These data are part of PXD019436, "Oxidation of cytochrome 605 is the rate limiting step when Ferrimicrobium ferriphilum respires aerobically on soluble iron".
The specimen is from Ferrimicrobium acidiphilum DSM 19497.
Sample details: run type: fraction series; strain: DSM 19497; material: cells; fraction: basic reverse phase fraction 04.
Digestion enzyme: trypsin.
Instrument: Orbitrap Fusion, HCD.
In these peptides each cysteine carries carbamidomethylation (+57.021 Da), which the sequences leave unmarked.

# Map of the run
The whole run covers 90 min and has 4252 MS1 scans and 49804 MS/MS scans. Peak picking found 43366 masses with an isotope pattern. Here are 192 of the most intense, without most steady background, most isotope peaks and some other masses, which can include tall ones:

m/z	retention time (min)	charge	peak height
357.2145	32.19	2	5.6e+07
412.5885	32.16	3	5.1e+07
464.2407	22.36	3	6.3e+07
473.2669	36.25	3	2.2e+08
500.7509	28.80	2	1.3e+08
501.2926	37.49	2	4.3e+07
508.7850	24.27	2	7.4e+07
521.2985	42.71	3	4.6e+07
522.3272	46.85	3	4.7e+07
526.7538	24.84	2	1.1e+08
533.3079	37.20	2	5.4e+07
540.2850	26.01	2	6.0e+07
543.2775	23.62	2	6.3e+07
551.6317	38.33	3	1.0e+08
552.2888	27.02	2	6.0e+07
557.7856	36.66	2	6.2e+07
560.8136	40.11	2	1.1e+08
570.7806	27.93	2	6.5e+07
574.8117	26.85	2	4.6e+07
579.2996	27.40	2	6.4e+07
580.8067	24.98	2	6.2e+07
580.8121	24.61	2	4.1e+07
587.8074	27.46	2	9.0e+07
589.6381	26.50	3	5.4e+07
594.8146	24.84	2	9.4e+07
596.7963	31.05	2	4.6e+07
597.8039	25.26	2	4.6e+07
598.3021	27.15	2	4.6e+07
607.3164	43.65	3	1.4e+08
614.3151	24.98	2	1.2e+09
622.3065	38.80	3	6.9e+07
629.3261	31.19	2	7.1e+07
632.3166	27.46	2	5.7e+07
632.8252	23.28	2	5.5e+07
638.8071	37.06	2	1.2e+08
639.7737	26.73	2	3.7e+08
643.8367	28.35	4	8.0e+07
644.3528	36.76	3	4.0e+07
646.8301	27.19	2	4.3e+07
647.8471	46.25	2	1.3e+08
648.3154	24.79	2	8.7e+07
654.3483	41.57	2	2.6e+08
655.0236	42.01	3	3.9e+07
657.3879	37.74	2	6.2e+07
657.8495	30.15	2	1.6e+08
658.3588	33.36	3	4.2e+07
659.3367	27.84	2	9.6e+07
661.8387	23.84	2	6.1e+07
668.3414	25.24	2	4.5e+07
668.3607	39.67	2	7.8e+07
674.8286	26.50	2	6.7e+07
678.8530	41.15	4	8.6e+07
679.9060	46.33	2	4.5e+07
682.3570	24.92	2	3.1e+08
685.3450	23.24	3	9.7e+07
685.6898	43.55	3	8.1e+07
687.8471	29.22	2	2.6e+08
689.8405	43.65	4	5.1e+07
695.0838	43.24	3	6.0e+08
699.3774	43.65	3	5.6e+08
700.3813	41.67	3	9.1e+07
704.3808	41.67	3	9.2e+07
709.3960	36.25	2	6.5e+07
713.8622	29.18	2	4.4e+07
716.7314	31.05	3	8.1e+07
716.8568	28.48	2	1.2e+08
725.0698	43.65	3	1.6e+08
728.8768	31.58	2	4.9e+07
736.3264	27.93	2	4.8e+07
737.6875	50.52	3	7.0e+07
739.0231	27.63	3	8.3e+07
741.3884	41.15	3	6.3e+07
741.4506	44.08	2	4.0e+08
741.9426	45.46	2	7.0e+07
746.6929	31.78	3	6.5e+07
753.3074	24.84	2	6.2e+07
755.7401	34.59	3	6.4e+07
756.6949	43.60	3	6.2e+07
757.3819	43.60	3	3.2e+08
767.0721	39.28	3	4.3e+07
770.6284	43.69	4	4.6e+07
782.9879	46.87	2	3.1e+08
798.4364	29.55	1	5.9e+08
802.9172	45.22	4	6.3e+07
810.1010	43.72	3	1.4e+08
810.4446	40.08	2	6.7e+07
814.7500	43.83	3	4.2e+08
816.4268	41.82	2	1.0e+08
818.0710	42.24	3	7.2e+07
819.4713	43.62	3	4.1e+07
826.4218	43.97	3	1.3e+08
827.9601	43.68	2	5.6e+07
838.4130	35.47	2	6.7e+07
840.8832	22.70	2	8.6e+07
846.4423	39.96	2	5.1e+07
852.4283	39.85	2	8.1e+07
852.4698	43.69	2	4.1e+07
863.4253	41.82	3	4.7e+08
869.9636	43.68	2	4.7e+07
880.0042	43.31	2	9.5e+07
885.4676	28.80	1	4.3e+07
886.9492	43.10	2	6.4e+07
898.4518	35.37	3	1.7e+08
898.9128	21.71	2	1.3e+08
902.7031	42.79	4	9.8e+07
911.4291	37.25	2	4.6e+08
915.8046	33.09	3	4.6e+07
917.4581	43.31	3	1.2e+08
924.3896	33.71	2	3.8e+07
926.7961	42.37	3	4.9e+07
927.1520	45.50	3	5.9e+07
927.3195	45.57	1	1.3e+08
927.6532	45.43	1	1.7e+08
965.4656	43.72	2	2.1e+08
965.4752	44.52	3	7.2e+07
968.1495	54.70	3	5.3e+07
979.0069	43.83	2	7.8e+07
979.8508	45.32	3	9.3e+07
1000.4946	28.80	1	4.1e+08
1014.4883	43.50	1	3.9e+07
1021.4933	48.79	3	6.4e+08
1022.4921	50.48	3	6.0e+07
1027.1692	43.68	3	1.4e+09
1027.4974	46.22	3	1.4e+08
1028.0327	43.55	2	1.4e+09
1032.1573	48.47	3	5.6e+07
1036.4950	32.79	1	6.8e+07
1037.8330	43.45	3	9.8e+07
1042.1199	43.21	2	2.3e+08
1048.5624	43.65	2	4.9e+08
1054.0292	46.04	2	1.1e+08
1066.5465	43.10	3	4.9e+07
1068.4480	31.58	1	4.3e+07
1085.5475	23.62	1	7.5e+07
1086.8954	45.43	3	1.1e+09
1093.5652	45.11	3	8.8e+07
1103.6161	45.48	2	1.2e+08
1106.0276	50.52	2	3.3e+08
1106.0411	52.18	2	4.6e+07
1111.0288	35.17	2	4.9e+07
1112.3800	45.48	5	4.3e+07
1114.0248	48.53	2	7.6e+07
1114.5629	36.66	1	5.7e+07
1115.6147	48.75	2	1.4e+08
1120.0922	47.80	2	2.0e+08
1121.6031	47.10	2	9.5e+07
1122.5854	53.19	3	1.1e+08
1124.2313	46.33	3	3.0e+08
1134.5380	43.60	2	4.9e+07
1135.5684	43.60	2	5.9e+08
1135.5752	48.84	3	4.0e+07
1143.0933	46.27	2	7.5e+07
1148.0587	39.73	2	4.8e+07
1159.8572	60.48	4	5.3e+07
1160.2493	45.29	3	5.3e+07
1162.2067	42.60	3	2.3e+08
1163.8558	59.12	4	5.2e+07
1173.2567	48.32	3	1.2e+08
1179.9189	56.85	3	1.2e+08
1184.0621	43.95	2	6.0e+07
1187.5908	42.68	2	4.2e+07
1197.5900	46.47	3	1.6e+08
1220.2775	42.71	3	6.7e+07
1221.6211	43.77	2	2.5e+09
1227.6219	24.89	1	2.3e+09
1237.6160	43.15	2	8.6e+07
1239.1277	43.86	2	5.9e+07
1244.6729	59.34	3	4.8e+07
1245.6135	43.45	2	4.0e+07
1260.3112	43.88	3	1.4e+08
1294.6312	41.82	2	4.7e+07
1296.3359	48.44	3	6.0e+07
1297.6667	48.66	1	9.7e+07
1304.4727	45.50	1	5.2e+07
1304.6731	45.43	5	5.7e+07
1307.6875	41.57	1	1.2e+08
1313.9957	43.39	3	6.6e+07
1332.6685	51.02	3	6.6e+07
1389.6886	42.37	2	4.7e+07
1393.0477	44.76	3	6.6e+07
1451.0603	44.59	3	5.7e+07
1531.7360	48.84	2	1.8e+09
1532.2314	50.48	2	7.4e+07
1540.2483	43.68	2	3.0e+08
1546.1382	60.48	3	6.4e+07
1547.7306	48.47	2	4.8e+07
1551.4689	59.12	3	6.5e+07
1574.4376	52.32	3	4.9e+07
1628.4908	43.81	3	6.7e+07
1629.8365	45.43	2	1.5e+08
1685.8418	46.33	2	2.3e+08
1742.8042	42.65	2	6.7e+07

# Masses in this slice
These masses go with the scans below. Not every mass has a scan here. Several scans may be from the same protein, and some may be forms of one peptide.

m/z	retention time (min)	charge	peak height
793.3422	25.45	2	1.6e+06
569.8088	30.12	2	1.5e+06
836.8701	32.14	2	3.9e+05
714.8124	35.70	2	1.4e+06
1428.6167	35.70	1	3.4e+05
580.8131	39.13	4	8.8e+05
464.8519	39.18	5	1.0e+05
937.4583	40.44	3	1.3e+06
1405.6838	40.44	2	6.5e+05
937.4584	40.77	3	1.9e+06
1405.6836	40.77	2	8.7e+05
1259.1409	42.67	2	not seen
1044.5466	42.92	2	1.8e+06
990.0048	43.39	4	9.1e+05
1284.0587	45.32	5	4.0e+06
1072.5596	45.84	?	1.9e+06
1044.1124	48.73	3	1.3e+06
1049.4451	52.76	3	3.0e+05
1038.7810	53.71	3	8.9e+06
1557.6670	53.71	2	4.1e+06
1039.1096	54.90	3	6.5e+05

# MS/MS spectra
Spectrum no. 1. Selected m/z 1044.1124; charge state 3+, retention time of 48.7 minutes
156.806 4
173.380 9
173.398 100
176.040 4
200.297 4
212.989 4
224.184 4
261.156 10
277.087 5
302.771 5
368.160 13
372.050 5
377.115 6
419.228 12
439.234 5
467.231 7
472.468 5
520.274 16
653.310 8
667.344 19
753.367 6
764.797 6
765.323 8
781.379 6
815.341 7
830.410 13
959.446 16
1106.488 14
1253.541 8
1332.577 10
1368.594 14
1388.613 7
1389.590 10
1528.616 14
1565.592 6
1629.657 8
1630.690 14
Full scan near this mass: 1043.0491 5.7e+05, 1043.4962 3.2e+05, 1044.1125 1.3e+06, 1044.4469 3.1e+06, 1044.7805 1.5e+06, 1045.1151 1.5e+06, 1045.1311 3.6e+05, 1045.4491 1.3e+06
Suggested sequence: YGFVWQGNSYEGLTCDFM[+15.9949]EYFTSAGGK [very strong]
From: Putative ABC transporter-binding protein (FEAC_27220, A0A0D8FQH5)
Marked peaks: 261.156 = y3, 277.087 = internal M[+15.9949]E, 368.160 = b3, 377.115 = internal TCD, 419.228 = y5, 439.234 = a4, 467.231 = b4, 520.274 = y6, 653.310 = b5, 667.344 = y7, 764.797 = y13 2+, 781.379 = b6, 815.341 = y14 2+, 830.410 = y8, 959.446 = y9, 1106.488 = y10, 1253.541 = y11, 1332.577 = y23 2+, 1368.594 = y12, 1388.613 = b12, 1528.616 = y13, 1629.657 = y14

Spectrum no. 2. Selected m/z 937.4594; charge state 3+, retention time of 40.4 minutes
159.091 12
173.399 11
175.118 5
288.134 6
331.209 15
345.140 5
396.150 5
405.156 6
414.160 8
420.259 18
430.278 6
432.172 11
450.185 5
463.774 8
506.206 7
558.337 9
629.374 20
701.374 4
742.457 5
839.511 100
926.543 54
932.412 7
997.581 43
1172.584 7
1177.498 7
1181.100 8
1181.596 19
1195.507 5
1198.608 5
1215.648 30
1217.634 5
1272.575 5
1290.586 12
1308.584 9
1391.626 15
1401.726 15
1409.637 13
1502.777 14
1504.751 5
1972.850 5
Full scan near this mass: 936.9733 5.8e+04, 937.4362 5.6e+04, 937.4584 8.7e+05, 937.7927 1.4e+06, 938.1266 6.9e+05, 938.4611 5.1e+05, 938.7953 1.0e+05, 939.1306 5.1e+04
Suggested sequence: SSSTSPSGSATSGTITWW[+31.9898]ASPIAQVGVR [strong]
From: Putative ABC transporter-binding protein (FEAC_27220, A0A0D8FQH5)
Marked peaks: 159.091 = immonium W, 175.118 = y1, 288.134 = internal TW, 331.209 = y3, 345.140 = b4-H2O, 405.156 = internal WW[+31.9898], 420.259 = y8 2+, 430.278 = y4, 432.172 = b5-H2O, 450.185 = b5, 463.774 = y9 2+, 506.206 = internal TWW[+31.9898], 558.337 = y5, 629.374 = y6, 701.374 = y12 2+, 742.457 = y7, 839.511 = y8, 926.543 = y9, 997.581 = y10, 1172.584 = y23-NH3 2+, 1177.498 = b14-H2O, 1181.100 = y23 2+, 1181.596 = y23 2+ M+1, 1195.507 = b14, 1215.648 = y11, 1290.586 = b15-H2O, 1308.584 = b15, 1391.626 = b16-H2O, 1401.726 = y12, 1409.637 = b16, 1502.777 = y13

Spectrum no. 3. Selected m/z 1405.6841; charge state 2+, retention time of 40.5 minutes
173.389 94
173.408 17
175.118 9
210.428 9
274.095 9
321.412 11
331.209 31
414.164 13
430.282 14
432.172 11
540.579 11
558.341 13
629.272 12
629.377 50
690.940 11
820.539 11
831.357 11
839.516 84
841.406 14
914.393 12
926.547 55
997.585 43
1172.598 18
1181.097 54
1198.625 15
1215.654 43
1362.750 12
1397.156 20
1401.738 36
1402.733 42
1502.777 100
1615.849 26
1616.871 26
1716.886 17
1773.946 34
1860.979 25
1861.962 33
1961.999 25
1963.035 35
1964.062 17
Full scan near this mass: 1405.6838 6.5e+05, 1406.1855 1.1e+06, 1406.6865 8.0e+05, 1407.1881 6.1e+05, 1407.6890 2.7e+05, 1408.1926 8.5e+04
Same neutral mass as scan 2, in a different charge state and at about the same time. Recurring here: scan 2's y6, y8, y9, y10, y11, y12, y13 and y23 2+.
Suggested sequence: SSSTSPSGSATSGTITWW[+31.9898]ASPIAQVGVR [strong]
From: Putative ABC transporter-binding protein (FEAC_27220, A0A0D8FQH5)
Marked peaks: 175.118 = y1, 331.209 = y3, 430.282 = y4, 432.172 = b5-H2O, 558.341 = y5, 629.377 = y6, 831.357 = b10-H2O, 839.516 = y8, 926.547 = y9, 997.585 = y10, 1172.598 = y23-NH3 2+, 1181.097 = y23 2+, 1198.625 = y11-NH3, 1215.654 = y11, 1397.156 = p-NH3 2+, 1401.738 = y12, 1402.733 = y12 M+1, 1502.777 = y13, 1615.849 = y14, 1716.886 = y15, 1773.946 = y16, 1860.979 = y17, 1961.999 = y18

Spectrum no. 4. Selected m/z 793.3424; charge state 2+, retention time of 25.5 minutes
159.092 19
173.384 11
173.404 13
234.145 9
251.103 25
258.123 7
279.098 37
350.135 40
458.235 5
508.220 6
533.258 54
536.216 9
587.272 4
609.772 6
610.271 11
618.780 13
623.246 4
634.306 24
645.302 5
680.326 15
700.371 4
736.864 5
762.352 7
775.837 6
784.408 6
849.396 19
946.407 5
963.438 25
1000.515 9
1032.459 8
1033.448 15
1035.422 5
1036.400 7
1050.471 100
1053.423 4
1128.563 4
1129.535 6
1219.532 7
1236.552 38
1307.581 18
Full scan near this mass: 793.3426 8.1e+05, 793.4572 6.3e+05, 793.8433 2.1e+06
Suggested sequence: DYAWSNSQTPSDSK [very strong]
From: Putative ABC transporter-binding protein (FEAC_27220, A0A0D8FQH5)
Marked peaks: 159.092 = immonium W, 234.145 = y2, 251.103 = a2, 258.123 = internal AW, 279.098 = b2, 350.135 = b3, 508.220 = a4, 533.258 = y5, 536.216 = b4, 609.772 = y11-H2O 2+, 610.271 = y11-NH3 2+, 618.780 = y11 2+, 623.246 = b5, 634.306 = y6, 849.396 = y8, 946.407 = y9-NH3, 963.438 = y9, 1032.459 = y10-H2O, 1033.448 = y10-NH3, 1035.422 = b9-H2O, 1036.400 = b9-NH3, 1050.471 = y10, 1053.423 = b9, 1219.532 = y11-NH3, 1236.552 = y11, 1307.581 = y12

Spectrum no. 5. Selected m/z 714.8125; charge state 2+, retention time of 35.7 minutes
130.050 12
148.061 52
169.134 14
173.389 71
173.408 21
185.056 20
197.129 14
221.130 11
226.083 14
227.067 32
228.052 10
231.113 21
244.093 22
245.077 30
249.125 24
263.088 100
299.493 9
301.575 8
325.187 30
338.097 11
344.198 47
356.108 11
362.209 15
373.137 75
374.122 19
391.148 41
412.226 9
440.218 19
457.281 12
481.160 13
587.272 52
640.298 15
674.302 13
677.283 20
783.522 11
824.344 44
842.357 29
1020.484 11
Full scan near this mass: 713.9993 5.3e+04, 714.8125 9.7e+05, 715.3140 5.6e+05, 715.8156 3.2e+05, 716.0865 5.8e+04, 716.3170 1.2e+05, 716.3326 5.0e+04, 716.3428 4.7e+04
Suggested sequence: FTIYDDSPVQDE [very strong]
From: N-alpha-acetyl-L-2,4-diaminobutyric acid deacetylase (doeB, A0A0D8FQJ0)
Marked peaks: 130.050 = y1-H2O, 148.061 = y1, 169.134 = internal PV-CO, 197.129 = internal PV, 221.130 = a2, 231.113 = b2-H2O, 244.093 = internal QD, 245.077 = y2-H2O, 249.125 = b2, 263.088 = y2, 325.187 = internal PVQ, 344.198 = b3-H2O, 362.209 = b3, 373.137 = y3-H2O, 374.122 = y3-NH3, 391.148 = y3, 440.218 = internal PVQD, 481.160 = internal YDDS, 587.272 = y5, 640.298 = b5, 674.302 = y6, 824.344 = b7-H2O, 842.357 = b7, 1020.484 = b9-H2O

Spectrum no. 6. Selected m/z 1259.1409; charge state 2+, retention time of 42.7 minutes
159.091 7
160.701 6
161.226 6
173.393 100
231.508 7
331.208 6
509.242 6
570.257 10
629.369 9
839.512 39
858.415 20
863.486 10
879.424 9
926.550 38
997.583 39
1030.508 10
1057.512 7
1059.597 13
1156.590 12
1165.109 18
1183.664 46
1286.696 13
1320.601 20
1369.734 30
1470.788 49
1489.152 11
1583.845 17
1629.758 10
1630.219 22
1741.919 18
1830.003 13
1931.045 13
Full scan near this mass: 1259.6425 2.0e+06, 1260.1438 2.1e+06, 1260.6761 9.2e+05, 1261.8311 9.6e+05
Compared with scan 3, this peptide measures about 293.09 Da lighter. Recurring here: that scan's y3, y6, y8, y9 and y10.
Suggested sequence: TSPSGSATSGTITWWASPIAQVGVR [strong]
From: Putative ABC transporter-binding protein (FEAC_27220, A0A0D8FQH5)
Marked peaks: 159.091 = immonium W, 331.208 = y3, 570.257 = b7-H2O, 629.369 = y6, 839.512 = y8, 926.550 = y9, 997.583 = y10, 1156.590 = y23-NH3 2+, 1165.109 = y23 2+, 1183.664 = y11, 1369.734 = y12, 1470.788 = y13, 1583.845 = y14, 1741.919 = y16

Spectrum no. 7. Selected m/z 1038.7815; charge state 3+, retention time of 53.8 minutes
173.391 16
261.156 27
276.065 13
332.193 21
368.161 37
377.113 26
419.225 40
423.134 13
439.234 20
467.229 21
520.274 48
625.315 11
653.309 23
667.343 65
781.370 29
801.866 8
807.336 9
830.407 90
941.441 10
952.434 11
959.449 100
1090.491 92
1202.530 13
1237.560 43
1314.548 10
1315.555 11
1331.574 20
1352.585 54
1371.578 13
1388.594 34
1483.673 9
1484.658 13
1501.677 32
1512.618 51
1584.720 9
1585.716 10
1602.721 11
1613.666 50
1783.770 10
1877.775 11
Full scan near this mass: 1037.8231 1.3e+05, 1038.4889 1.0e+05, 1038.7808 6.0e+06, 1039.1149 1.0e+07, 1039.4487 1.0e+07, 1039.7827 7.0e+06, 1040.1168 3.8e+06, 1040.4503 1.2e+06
Against scan 1, this peptide measures about 15.99 Da lighter. The peaks in common include that scan's b6, b12, y3, y5, y6, y7, y8 and y9. Moved by the same mass: that scan's y10 to 1090.491, y11 to 1237.560, y12 to 1352.585, y13 to 1512.618, y14 to 1613.666.
Suggested sequence: YGFVWQGNSYEGLTCDFMEYFTSAGGK [very strong]
From: Putative ABC transporter-binding protein (FEAC_27220, A0A0D8FQH5)
Marked peaks: 261.156 = y3, 276.065 = internal CD, 332.193 = y4, 368.161 = b3, 377.113 = internal TCD, 419.225 = y5, 423.134 = internal CDF, 439.234 = a4, 467.229 = b4, 520.274 = y6, 625.315 = a5, 653.309 = b5, 667.343 = y7, 781.370 = b6, 807.336 = y14 2+, 830.407 = y8, 941.441 = y9-H2O, 952.434 = b8, 959.449 = y9, 1090.491 = y10, 1202.530 = b10, 1237.560 = y11, 1314.548 = b11-NH3, 1315.555 = y23-H2O 2+, 1331.574 = b11, 1352.585 = y12, 1371.578 = b12-NH3, 1388.594 = b12, 1483.673 = b13-H2O, 1484.658 = b13-NH3, 1501.677 = b13, 1512.618 = y13, 1584.720 = b14-H2O, 1585.716 = b14-H2O M+1, 1602.721 = b14, 1613.666 = y14, 1783.770 = y16, 1877.775 = b16

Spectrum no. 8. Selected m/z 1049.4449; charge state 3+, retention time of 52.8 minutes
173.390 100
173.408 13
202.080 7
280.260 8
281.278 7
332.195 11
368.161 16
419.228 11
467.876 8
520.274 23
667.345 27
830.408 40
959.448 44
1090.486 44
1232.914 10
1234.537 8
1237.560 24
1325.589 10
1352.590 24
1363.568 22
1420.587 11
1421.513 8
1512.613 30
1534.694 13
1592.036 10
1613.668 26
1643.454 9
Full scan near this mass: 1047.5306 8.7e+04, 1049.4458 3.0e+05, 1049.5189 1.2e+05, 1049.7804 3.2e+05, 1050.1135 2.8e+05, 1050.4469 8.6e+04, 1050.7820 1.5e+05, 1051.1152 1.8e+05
Against scan 7, the neutral mass is about 31.99 Da heavier. Recurring here: that scan's y7, y8, y9, y10, y11, y12, y13 and y14. Shifted by that mass: scan 7's b10 to 1234.537, b11 to 1363.568, b12 to 1420.587.
Suggested sequence: YGFVW[+31.9898]QGNSYEGLTCDFMEYFTSAGGK [moderate]
From: Putative ABC transporter-binding protein (FEAC_27220, A0A0D8FQH5), if the peptide is right
Marked peaks: 332.195 = y4, 368.161 = b3, 419.228 = y5, 520.274 = y6, 667.345 = y7, 830.408 = y8, 959.448 = y9, 1090.486 = y10, 1234.537 = b10, 1237.560 = y11, 1352.590 = y12, 1363.568 = b11, 1420.587 = b12, 1512.613 = y13, 1613.668 = y14

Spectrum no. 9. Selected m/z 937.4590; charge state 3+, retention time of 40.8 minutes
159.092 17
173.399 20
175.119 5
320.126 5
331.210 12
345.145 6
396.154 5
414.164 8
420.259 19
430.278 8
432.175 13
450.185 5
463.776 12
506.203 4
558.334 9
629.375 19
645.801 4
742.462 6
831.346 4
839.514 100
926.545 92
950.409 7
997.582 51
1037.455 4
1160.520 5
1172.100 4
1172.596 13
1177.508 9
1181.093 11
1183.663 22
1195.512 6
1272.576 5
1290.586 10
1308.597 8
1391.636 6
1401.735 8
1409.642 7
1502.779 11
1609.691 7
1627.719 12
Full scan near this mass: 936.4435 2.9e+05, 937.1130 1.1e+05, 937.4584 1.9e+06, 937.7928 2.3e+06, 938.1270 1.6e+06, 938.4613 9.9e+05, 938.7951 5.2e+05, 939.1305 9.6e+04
Same precursor as scan 2 and at about the same time. A modification may sit on another residue here, which would move the fragments between the two sites. The peaks in common include that scan's y8, y8 2+, y9, y9 2+, y10, y12, y13 and y23 2+.
Suggested sequence: SSSTSPSGSATSGTITW[+31.9898]WASPIAQVGVR [strong]
From: Putative ABC transporter-binding protein (FEAC_27220, A0A0D8FQH5)
Marked peaks: 159.092 = immonium W, 175.119 = y1, 320.126 = internal TW[+31.9898], 331.210 = y3, 345.145 = b4-H2O, 420.259 = y8 2+, 430.278 = y4, 432.175 = b5-H2O, 450.185 = b5, 463.776 = y9 2+, 506.203 = internal TW[+31.9898]W, 558.334 = y5, 629.375 = y6, 742.462 = y7, 831.346 = b10-H2O, 839.514 = y8, 926.545 = y9, 950.409 = b11, 997.582 = y10, 1172.100 = y23-H2O 2+, 1172.596 = y23-NH3 2+, 1177.508 = b14-H2O, 1181.093 = y23 2+, 1183.663 = y11, 1195.512 = b14, 1290.586 = b15-H2O, 1308.597 = b15, 1391.636 = b16-H2O, 1401.735 = y12, 1409.642 = b16, 1502.779 = y13, 1609.691 = b17-H2O, 1627.719 = b17

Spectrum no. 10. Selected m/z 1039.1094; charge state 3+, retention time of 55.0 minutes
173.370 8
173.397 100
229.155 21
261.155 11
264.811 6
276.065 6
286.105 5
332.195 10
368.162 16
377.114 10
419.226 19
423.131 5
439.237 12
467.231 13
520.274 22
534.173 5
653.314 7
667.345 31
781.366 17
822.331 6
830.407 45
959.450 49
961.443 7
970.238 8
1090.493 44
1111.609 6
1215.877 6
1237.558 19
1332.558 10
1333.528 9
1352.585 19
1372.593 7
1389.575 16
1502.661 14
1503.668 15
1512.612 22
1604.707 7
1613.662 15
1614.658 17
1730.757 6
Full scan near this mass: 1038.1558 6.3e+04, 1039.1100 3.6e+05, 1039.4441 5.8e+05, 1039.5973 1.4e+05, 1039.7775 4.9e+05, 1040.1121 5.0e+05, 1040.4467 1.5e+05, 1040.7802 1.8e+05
Compared with scan 7, the neutral mass is about 0.98 Da heavier. Recurring here: that scan's y7, y8, y9, y10, y11, y12, y13 and y14. Moved by the same mass: scan 7's b11 to 1332.558, b12 to 1389.575, b13 to 1502.661.
Suggested sequence: YGFVWQGN[+0.9840]SYEGLTCDFMEYFTSAGGK [moderate] / YGFVWQ[+0.9840]GNSYEGLTCDFMEYFTSAGGK [very weak]
The doubt is over which residue is modified.
From: Putative ABC transporter-binding protein (FEAC_27220, A0A0D8FQH5)
Marked peaks (first sequence): 261.155 = y3, 276.065 = internal CD, 332.195 = y4, 368.162 = b3, 377.114 = internal TCD, 419.226 = y5, 423.131 = internal CDF, 439.237 = a4, 467.231 = b4, 520.274 = y6, 653.314 = b5, 667.345 = y7, 781.366 = b6, 830.407 = y8, 959.450 = y9, 1090.493 = y10, 1237.558 = y11, 1332.558 = b11, 1352.585 = y12, 1389.575 = b12, 1502.661 = b13, 1503.668 = b13 M+1, 1512.612 = y13, 1613.662 = y14, 1614.658 = y14 M+1

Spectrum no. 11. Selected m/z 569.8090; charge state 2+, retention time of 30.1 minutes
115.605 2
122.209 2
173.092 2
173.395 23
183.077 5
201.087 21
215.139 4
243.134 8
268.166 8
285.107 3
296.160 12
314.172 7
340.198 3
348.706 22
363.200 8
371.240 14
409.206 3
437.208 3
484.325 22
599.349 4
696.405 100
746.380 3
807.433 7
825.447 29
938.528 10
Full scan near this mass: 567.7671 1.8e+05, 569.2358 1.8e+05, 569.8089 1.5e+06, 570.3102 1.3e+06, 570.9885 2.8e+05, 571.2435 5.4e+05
Suggested sequence: EAIEPDLPVR [very strong]
From: N-alpha-acetyl-L-2,4-diaminobutyric acid deacetylase (doeB, A0A0D8FQJ0)
Marked peaks: 173.092 = a2, 183.077 = b2-H2O, 201.087 = b2, 215.139 = internal IE-CO, 243.134 = internal IE, 296.160 = b3-H2O, 314.172 = b3, 348.706 = y6 2+, 371.240 = y3, 484.325 = y4, 599.349 = y5, 696.405 = y6, 807.433 = y7-H2O, 825.447 = y7, 938.528 = y8

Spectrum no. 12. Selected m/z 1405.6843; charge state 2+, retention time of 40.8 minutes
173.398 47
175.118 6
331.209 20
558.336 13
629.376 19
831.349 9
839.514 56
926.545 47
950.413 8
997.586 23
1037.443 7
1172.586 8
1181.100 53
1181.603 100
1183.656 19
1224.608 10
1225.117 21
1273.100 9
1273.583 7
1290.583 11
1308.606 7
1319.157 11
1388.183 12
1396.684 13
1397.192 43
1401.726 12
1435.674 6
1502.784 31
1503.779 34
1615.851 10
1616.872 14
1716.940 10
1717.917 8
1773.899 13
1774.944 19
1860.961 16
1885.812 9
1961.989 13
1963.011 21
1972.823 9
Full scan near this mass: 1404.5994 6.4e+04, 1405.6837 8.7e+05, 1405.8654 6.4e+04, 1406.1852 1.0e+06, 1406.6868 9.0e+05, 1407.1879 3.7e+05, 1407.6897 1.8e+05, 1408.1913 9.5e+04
Same precursor as scan 3 and at about the same time. A modification may sit on another residue here, which would move the fragments between the two sites. Recurring here: that scan's y9, y10, y12, y13, y14, y17, y18 and y23 2+.
Suggested sequence: SSSTSPSGSATSGTITW[+31.9898]WASPIAQVGVR [strong]
From: Putative ABC transporter-binding protein (FEAC_27220, A0A0D8FQH5)
Marked peaks: 175.118 = y1, 331.209 = y3, 558.336 = y5, 629.376 = y6, 831.349 = b10-H2O, 839.514 = y8, 926.545 = y9, 950.413 = b11, 997.586 = y10, 1037.443 = b12, 1172.586 = y23-NH3 2+, 1181.100 = y23 2+, 1181.603 = y23 2+ M+1, 1183.656 = y11, 1224.608 = y24 2+, 1225.117 = y24 2+ M+1, 1290.583 = b15-H2O, 1308.606 = b15, 1396.684 = p-H2O 2+, 1397.192 = p-NH3 2+, 1401.726 = y12, 1502.784 = y13, 1503.779 = y13 M+1, 1615.851 = y14, 1716.940 = y15, 1773.899 = y16, 1860.961 = y17, 1961.989 = y18

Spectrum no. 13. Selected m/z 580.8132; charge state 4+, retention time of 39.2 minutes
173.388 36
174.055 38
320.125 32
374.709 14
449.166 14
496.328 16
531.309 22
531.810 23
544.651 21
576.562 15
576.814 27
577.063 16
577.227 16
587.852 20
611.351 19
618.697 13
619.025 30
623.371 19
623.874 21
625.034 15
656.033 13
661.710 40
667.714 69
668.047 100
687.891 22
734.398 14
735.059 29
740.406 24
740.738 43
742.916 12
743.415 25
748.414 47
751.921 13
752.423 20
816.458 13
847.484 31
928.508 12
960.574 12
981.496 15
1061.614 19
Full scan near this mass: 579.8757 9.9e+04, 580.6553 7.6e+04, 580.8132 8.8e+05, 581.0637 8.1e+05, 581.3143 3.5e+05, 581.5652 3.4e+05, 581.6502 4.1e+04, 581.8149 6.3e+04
Suggested sequence: TW[+31.9898]EQLKQEALTLVHDHLVK [strong]
From: Putative ABC transporter-binding protein (FEAC_27220, A0A0D8FQH5)
Marked peaks: 320.125 = b2, 374.709 = y6 2+, 449.166 = b3, 496.328 = y4, 531.309 = y9 2+, 531.810 = y9 2+ M+1, 576.562 = p-NH3 4+, 576.814 = p-NH3 4+ M+1, 577.063 = p-NH3 4+ M+2, 577.227 = b4, 587.852 = y10 2+, 611.351 = y5, 623.371 = y11 2+, 623.874 = y11 2+ M+1, 667.714 = y17 3+, 668.047 = y17 3+ M+1, 687.891 = y12 2+, 740.406 = y18 3+, 740.738 = y18 3+ M+1, 742.916 = y13-H2O 2+, 743.415 = y13-NH3 2+, 748.414 = y6, 751.921 = y13 2+, 752.423 = y13 2+ M+1, 847.484 = y7, 960.574 = y8, 981.496 = b16 2+, 1061.614 = y9

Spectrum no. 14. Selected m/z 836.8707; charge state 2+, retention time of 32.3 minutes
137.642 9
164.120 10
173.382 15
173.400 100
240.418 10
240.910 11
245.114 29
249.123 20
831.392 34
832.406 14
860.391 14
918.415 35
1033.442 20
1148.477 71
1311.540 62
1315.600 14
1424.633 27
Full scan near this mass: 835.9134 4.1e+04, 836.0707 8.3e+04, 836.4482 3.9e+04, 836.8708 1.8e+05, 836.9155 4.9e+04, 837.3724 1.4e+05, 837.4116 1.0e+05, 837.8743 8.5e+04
Relative to scan 5, the neutral mass is about 244.12 Da heavier. Recurring here: scan 5's b2. Shifted by that mass: scan 5's y5 to 831.392 (y7 here), y6 to 918.415 (y8 here).
Suggested sequence: FTIYDDSPVQ[+0.9840]DESR [moderate]
From: N-alpha-acetyl-L-2,4-diaminobutyric acid deacetylase (doeB, A0A0D8FQJ0), if the peptide is right
Marked peaks: 249.123 = b2, 831.392 = y7, 918.415 = y8, 1033.442 = y9, 1148.477 = y10, 1311.540 = y11, 1424.633 = y12

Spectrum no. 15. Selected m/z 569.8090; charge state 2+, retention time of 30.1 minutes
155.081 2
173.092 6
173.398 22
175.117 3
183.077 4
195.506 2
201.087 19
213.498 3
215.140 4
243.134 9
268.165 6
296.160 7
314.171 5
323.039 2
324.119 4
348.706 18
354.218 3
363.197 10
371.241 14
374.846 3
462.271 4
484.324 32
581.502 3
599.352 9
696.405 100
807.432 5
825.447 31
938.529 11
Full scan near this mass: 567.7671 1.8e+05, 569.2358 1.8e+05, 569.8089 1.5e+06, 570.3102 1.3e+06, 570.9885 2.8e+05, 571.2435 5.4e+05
The same precursor as scan 11 and at about the same time. The peaks in common include scan 11's b3, y3, y4, y5, y6, y6 2+, y7 and y8.
Suggested sequence: EAIEPDLPVR [very strong]
From: N-alpha-acetyl-L-2,4-diaminobutyric acid deacetylase (doeB, A0A0D8FQJ0)
Marked peaks: 173.092 = a2, 175.117 = y1, 183.077 = b2-H2O, 201.087 = b2, 215.140 = internal IE-CO, 243.134 = internal IE, 296.160 = b3-H2O, 314.171 = b3, 348.706 = y6 2+, 371.241 = y3, 484.324 = y4, 599.352 = y5, 696.405 = y6, 807.432 = y7-H2O, 825.447 = y7, 938.529 = y8

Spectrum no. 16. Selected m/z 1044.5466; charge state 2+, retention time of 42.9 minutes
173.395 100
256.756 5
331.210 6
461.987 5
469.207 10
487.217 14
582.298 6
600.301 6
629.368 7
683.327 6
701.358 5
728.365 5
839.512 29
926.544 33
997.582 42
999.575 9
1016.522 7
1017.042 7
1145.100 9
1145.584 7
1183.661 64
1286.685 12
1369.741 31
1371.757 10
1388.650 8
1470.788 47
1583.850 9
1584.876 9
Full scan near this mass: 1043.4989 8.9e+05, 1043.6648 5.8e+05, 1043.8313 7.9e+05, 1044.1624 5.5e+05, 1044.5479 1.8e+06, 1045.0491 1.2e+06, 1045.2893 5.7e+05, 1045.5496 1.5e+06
Compared with scan 6, this peptide measures about 429.19 Da lighter. The peaks in common include scan 6's y3, y6, y8, y9, y10, y11, y12 and y13.
Suggested sequence: SATSGTITWWASPIAQVGVR [strong]
From: Putative ABC transporter-binding protein (FEAC_27220, A0A0D8FQH5)
Marked peaks: 331.210 = y3, 487.217 = b6-H2O, 600.301 = b7-H2O, 629.368 = y6, 839.512 = y8, 926.544 = y9, 997.582 = y10, 1183.661 = y11, 1369.741 = y12, 1470.788 = y13

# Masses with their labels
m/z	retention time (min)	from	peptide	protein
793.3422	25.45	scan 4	DYAWSNSQTPSDSK	Putative ABC transporter-binding protein (A0A0D8FQH5)
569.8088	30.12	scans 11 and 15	EAIEPDLPVR	doeB
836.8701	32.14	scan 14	FTIYDDSPVQ[+0.9840]DESR (uncertain)	doeB, if the peptide is right
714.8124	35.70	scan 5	FTIYDDSPVQDE	doeB
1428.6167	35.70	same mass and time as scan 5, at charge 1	FTIYDDSPVQDE	doeB
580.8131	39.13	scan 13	TW[+31.9898]EQLKQEALTLVHDHLVK	Putative ABC transporter-binding protein (A0A0D8FQH5)
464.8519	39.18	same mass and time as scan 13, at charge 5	TW[+31.9898]EQLKQEALTLVHDHLVK	Putative ABC transporter-binding protein (A0A0D8FQH5)
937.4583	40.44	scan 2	SSSTSPSGSATSGTITWW[+31.9898]ASPIAQVGVR	Putative ABC transporter-binding protein (A0A0D8FQH5)
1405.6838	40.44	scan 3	SSSTSPSGSATSGTITWW[+31.9898]ASPIAQVGVR	Putative ABC transporter-binding protein (A0A0D8FQH5)
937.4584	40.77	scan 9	SSSTSPSGSATSGTITW[+31.9898]WASPIAQVGVR	Putative ABC transporter-binding protein (A0A0D8FQH5)
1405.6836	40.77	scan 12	SSSTSPSGSATSGTITW[+31.9898]WASPIAQVGVR	Putative ABC transporter-binding protein (A0A0D8FQH5)
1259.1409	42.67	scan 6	TSPSGSATSGTITWWASPIAQVGVR	Putative ABC transporter-binding protein (A0A0D8FQH5)
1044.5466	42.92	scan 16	SATSGTITWWASPIAQVGVR	Putative ABC transporter-binding protein (A0A0D8FQH5)
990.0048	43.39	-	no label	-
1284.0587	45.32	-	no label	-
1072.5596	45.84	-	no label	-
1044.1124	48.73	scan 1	YGFVWQGNSYEGLTCDFM[+15.9949]EYFTSAGGK	Putative ABC transporter-binding protein (A0A0D8FQH5)
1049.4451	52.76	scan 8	YGFVW[+31.9898]QGNSYEGLTCDFMEYFTSAGGK (uncertain)	Putative ABC transporter-binding protein (A0A0D8FQH5), if the peptide is right
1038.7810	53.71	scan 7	YGFVWQGNSYEGLTCDFMEYFTSAGGK	Putative ABC transporter-binding protein (A0A0D8FQH5)
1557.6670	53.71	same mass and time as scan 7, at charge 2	YGFVWQGNSYEGLTCDFMEYFTSAGGK	Putative ABC transporter-binding protein (A0A0D8FQH5)
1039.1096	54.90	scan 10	YGFVWQGN[+0.9840]SYEGLTCDFMEYFTSAGGK (site uncertain)	Putative ABC transporter-binding protein (A0A0D8FQH5)

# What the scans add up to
- Scans 1, 2, 3, 4, 6, 7, 9, 10, 12, 13 and 16: 6 peptides of Putative ABC transporter-binding protein (FEAC_27220, A0A0D8FQH5). These scans cover residues 38-65, 185-230 and 290-303 of its 445 residues. Scan 8 may belong here too.
- Scans 5, 11 and 15: 2 peptides of N-alpha-acetyl-L-2,4-diaminobutyric acid deacetylase (doeB, A0A0D8FQJ0). These scans cover residues 137-148 and 223-232 of its 310 residues. Scan 14 may belong here too.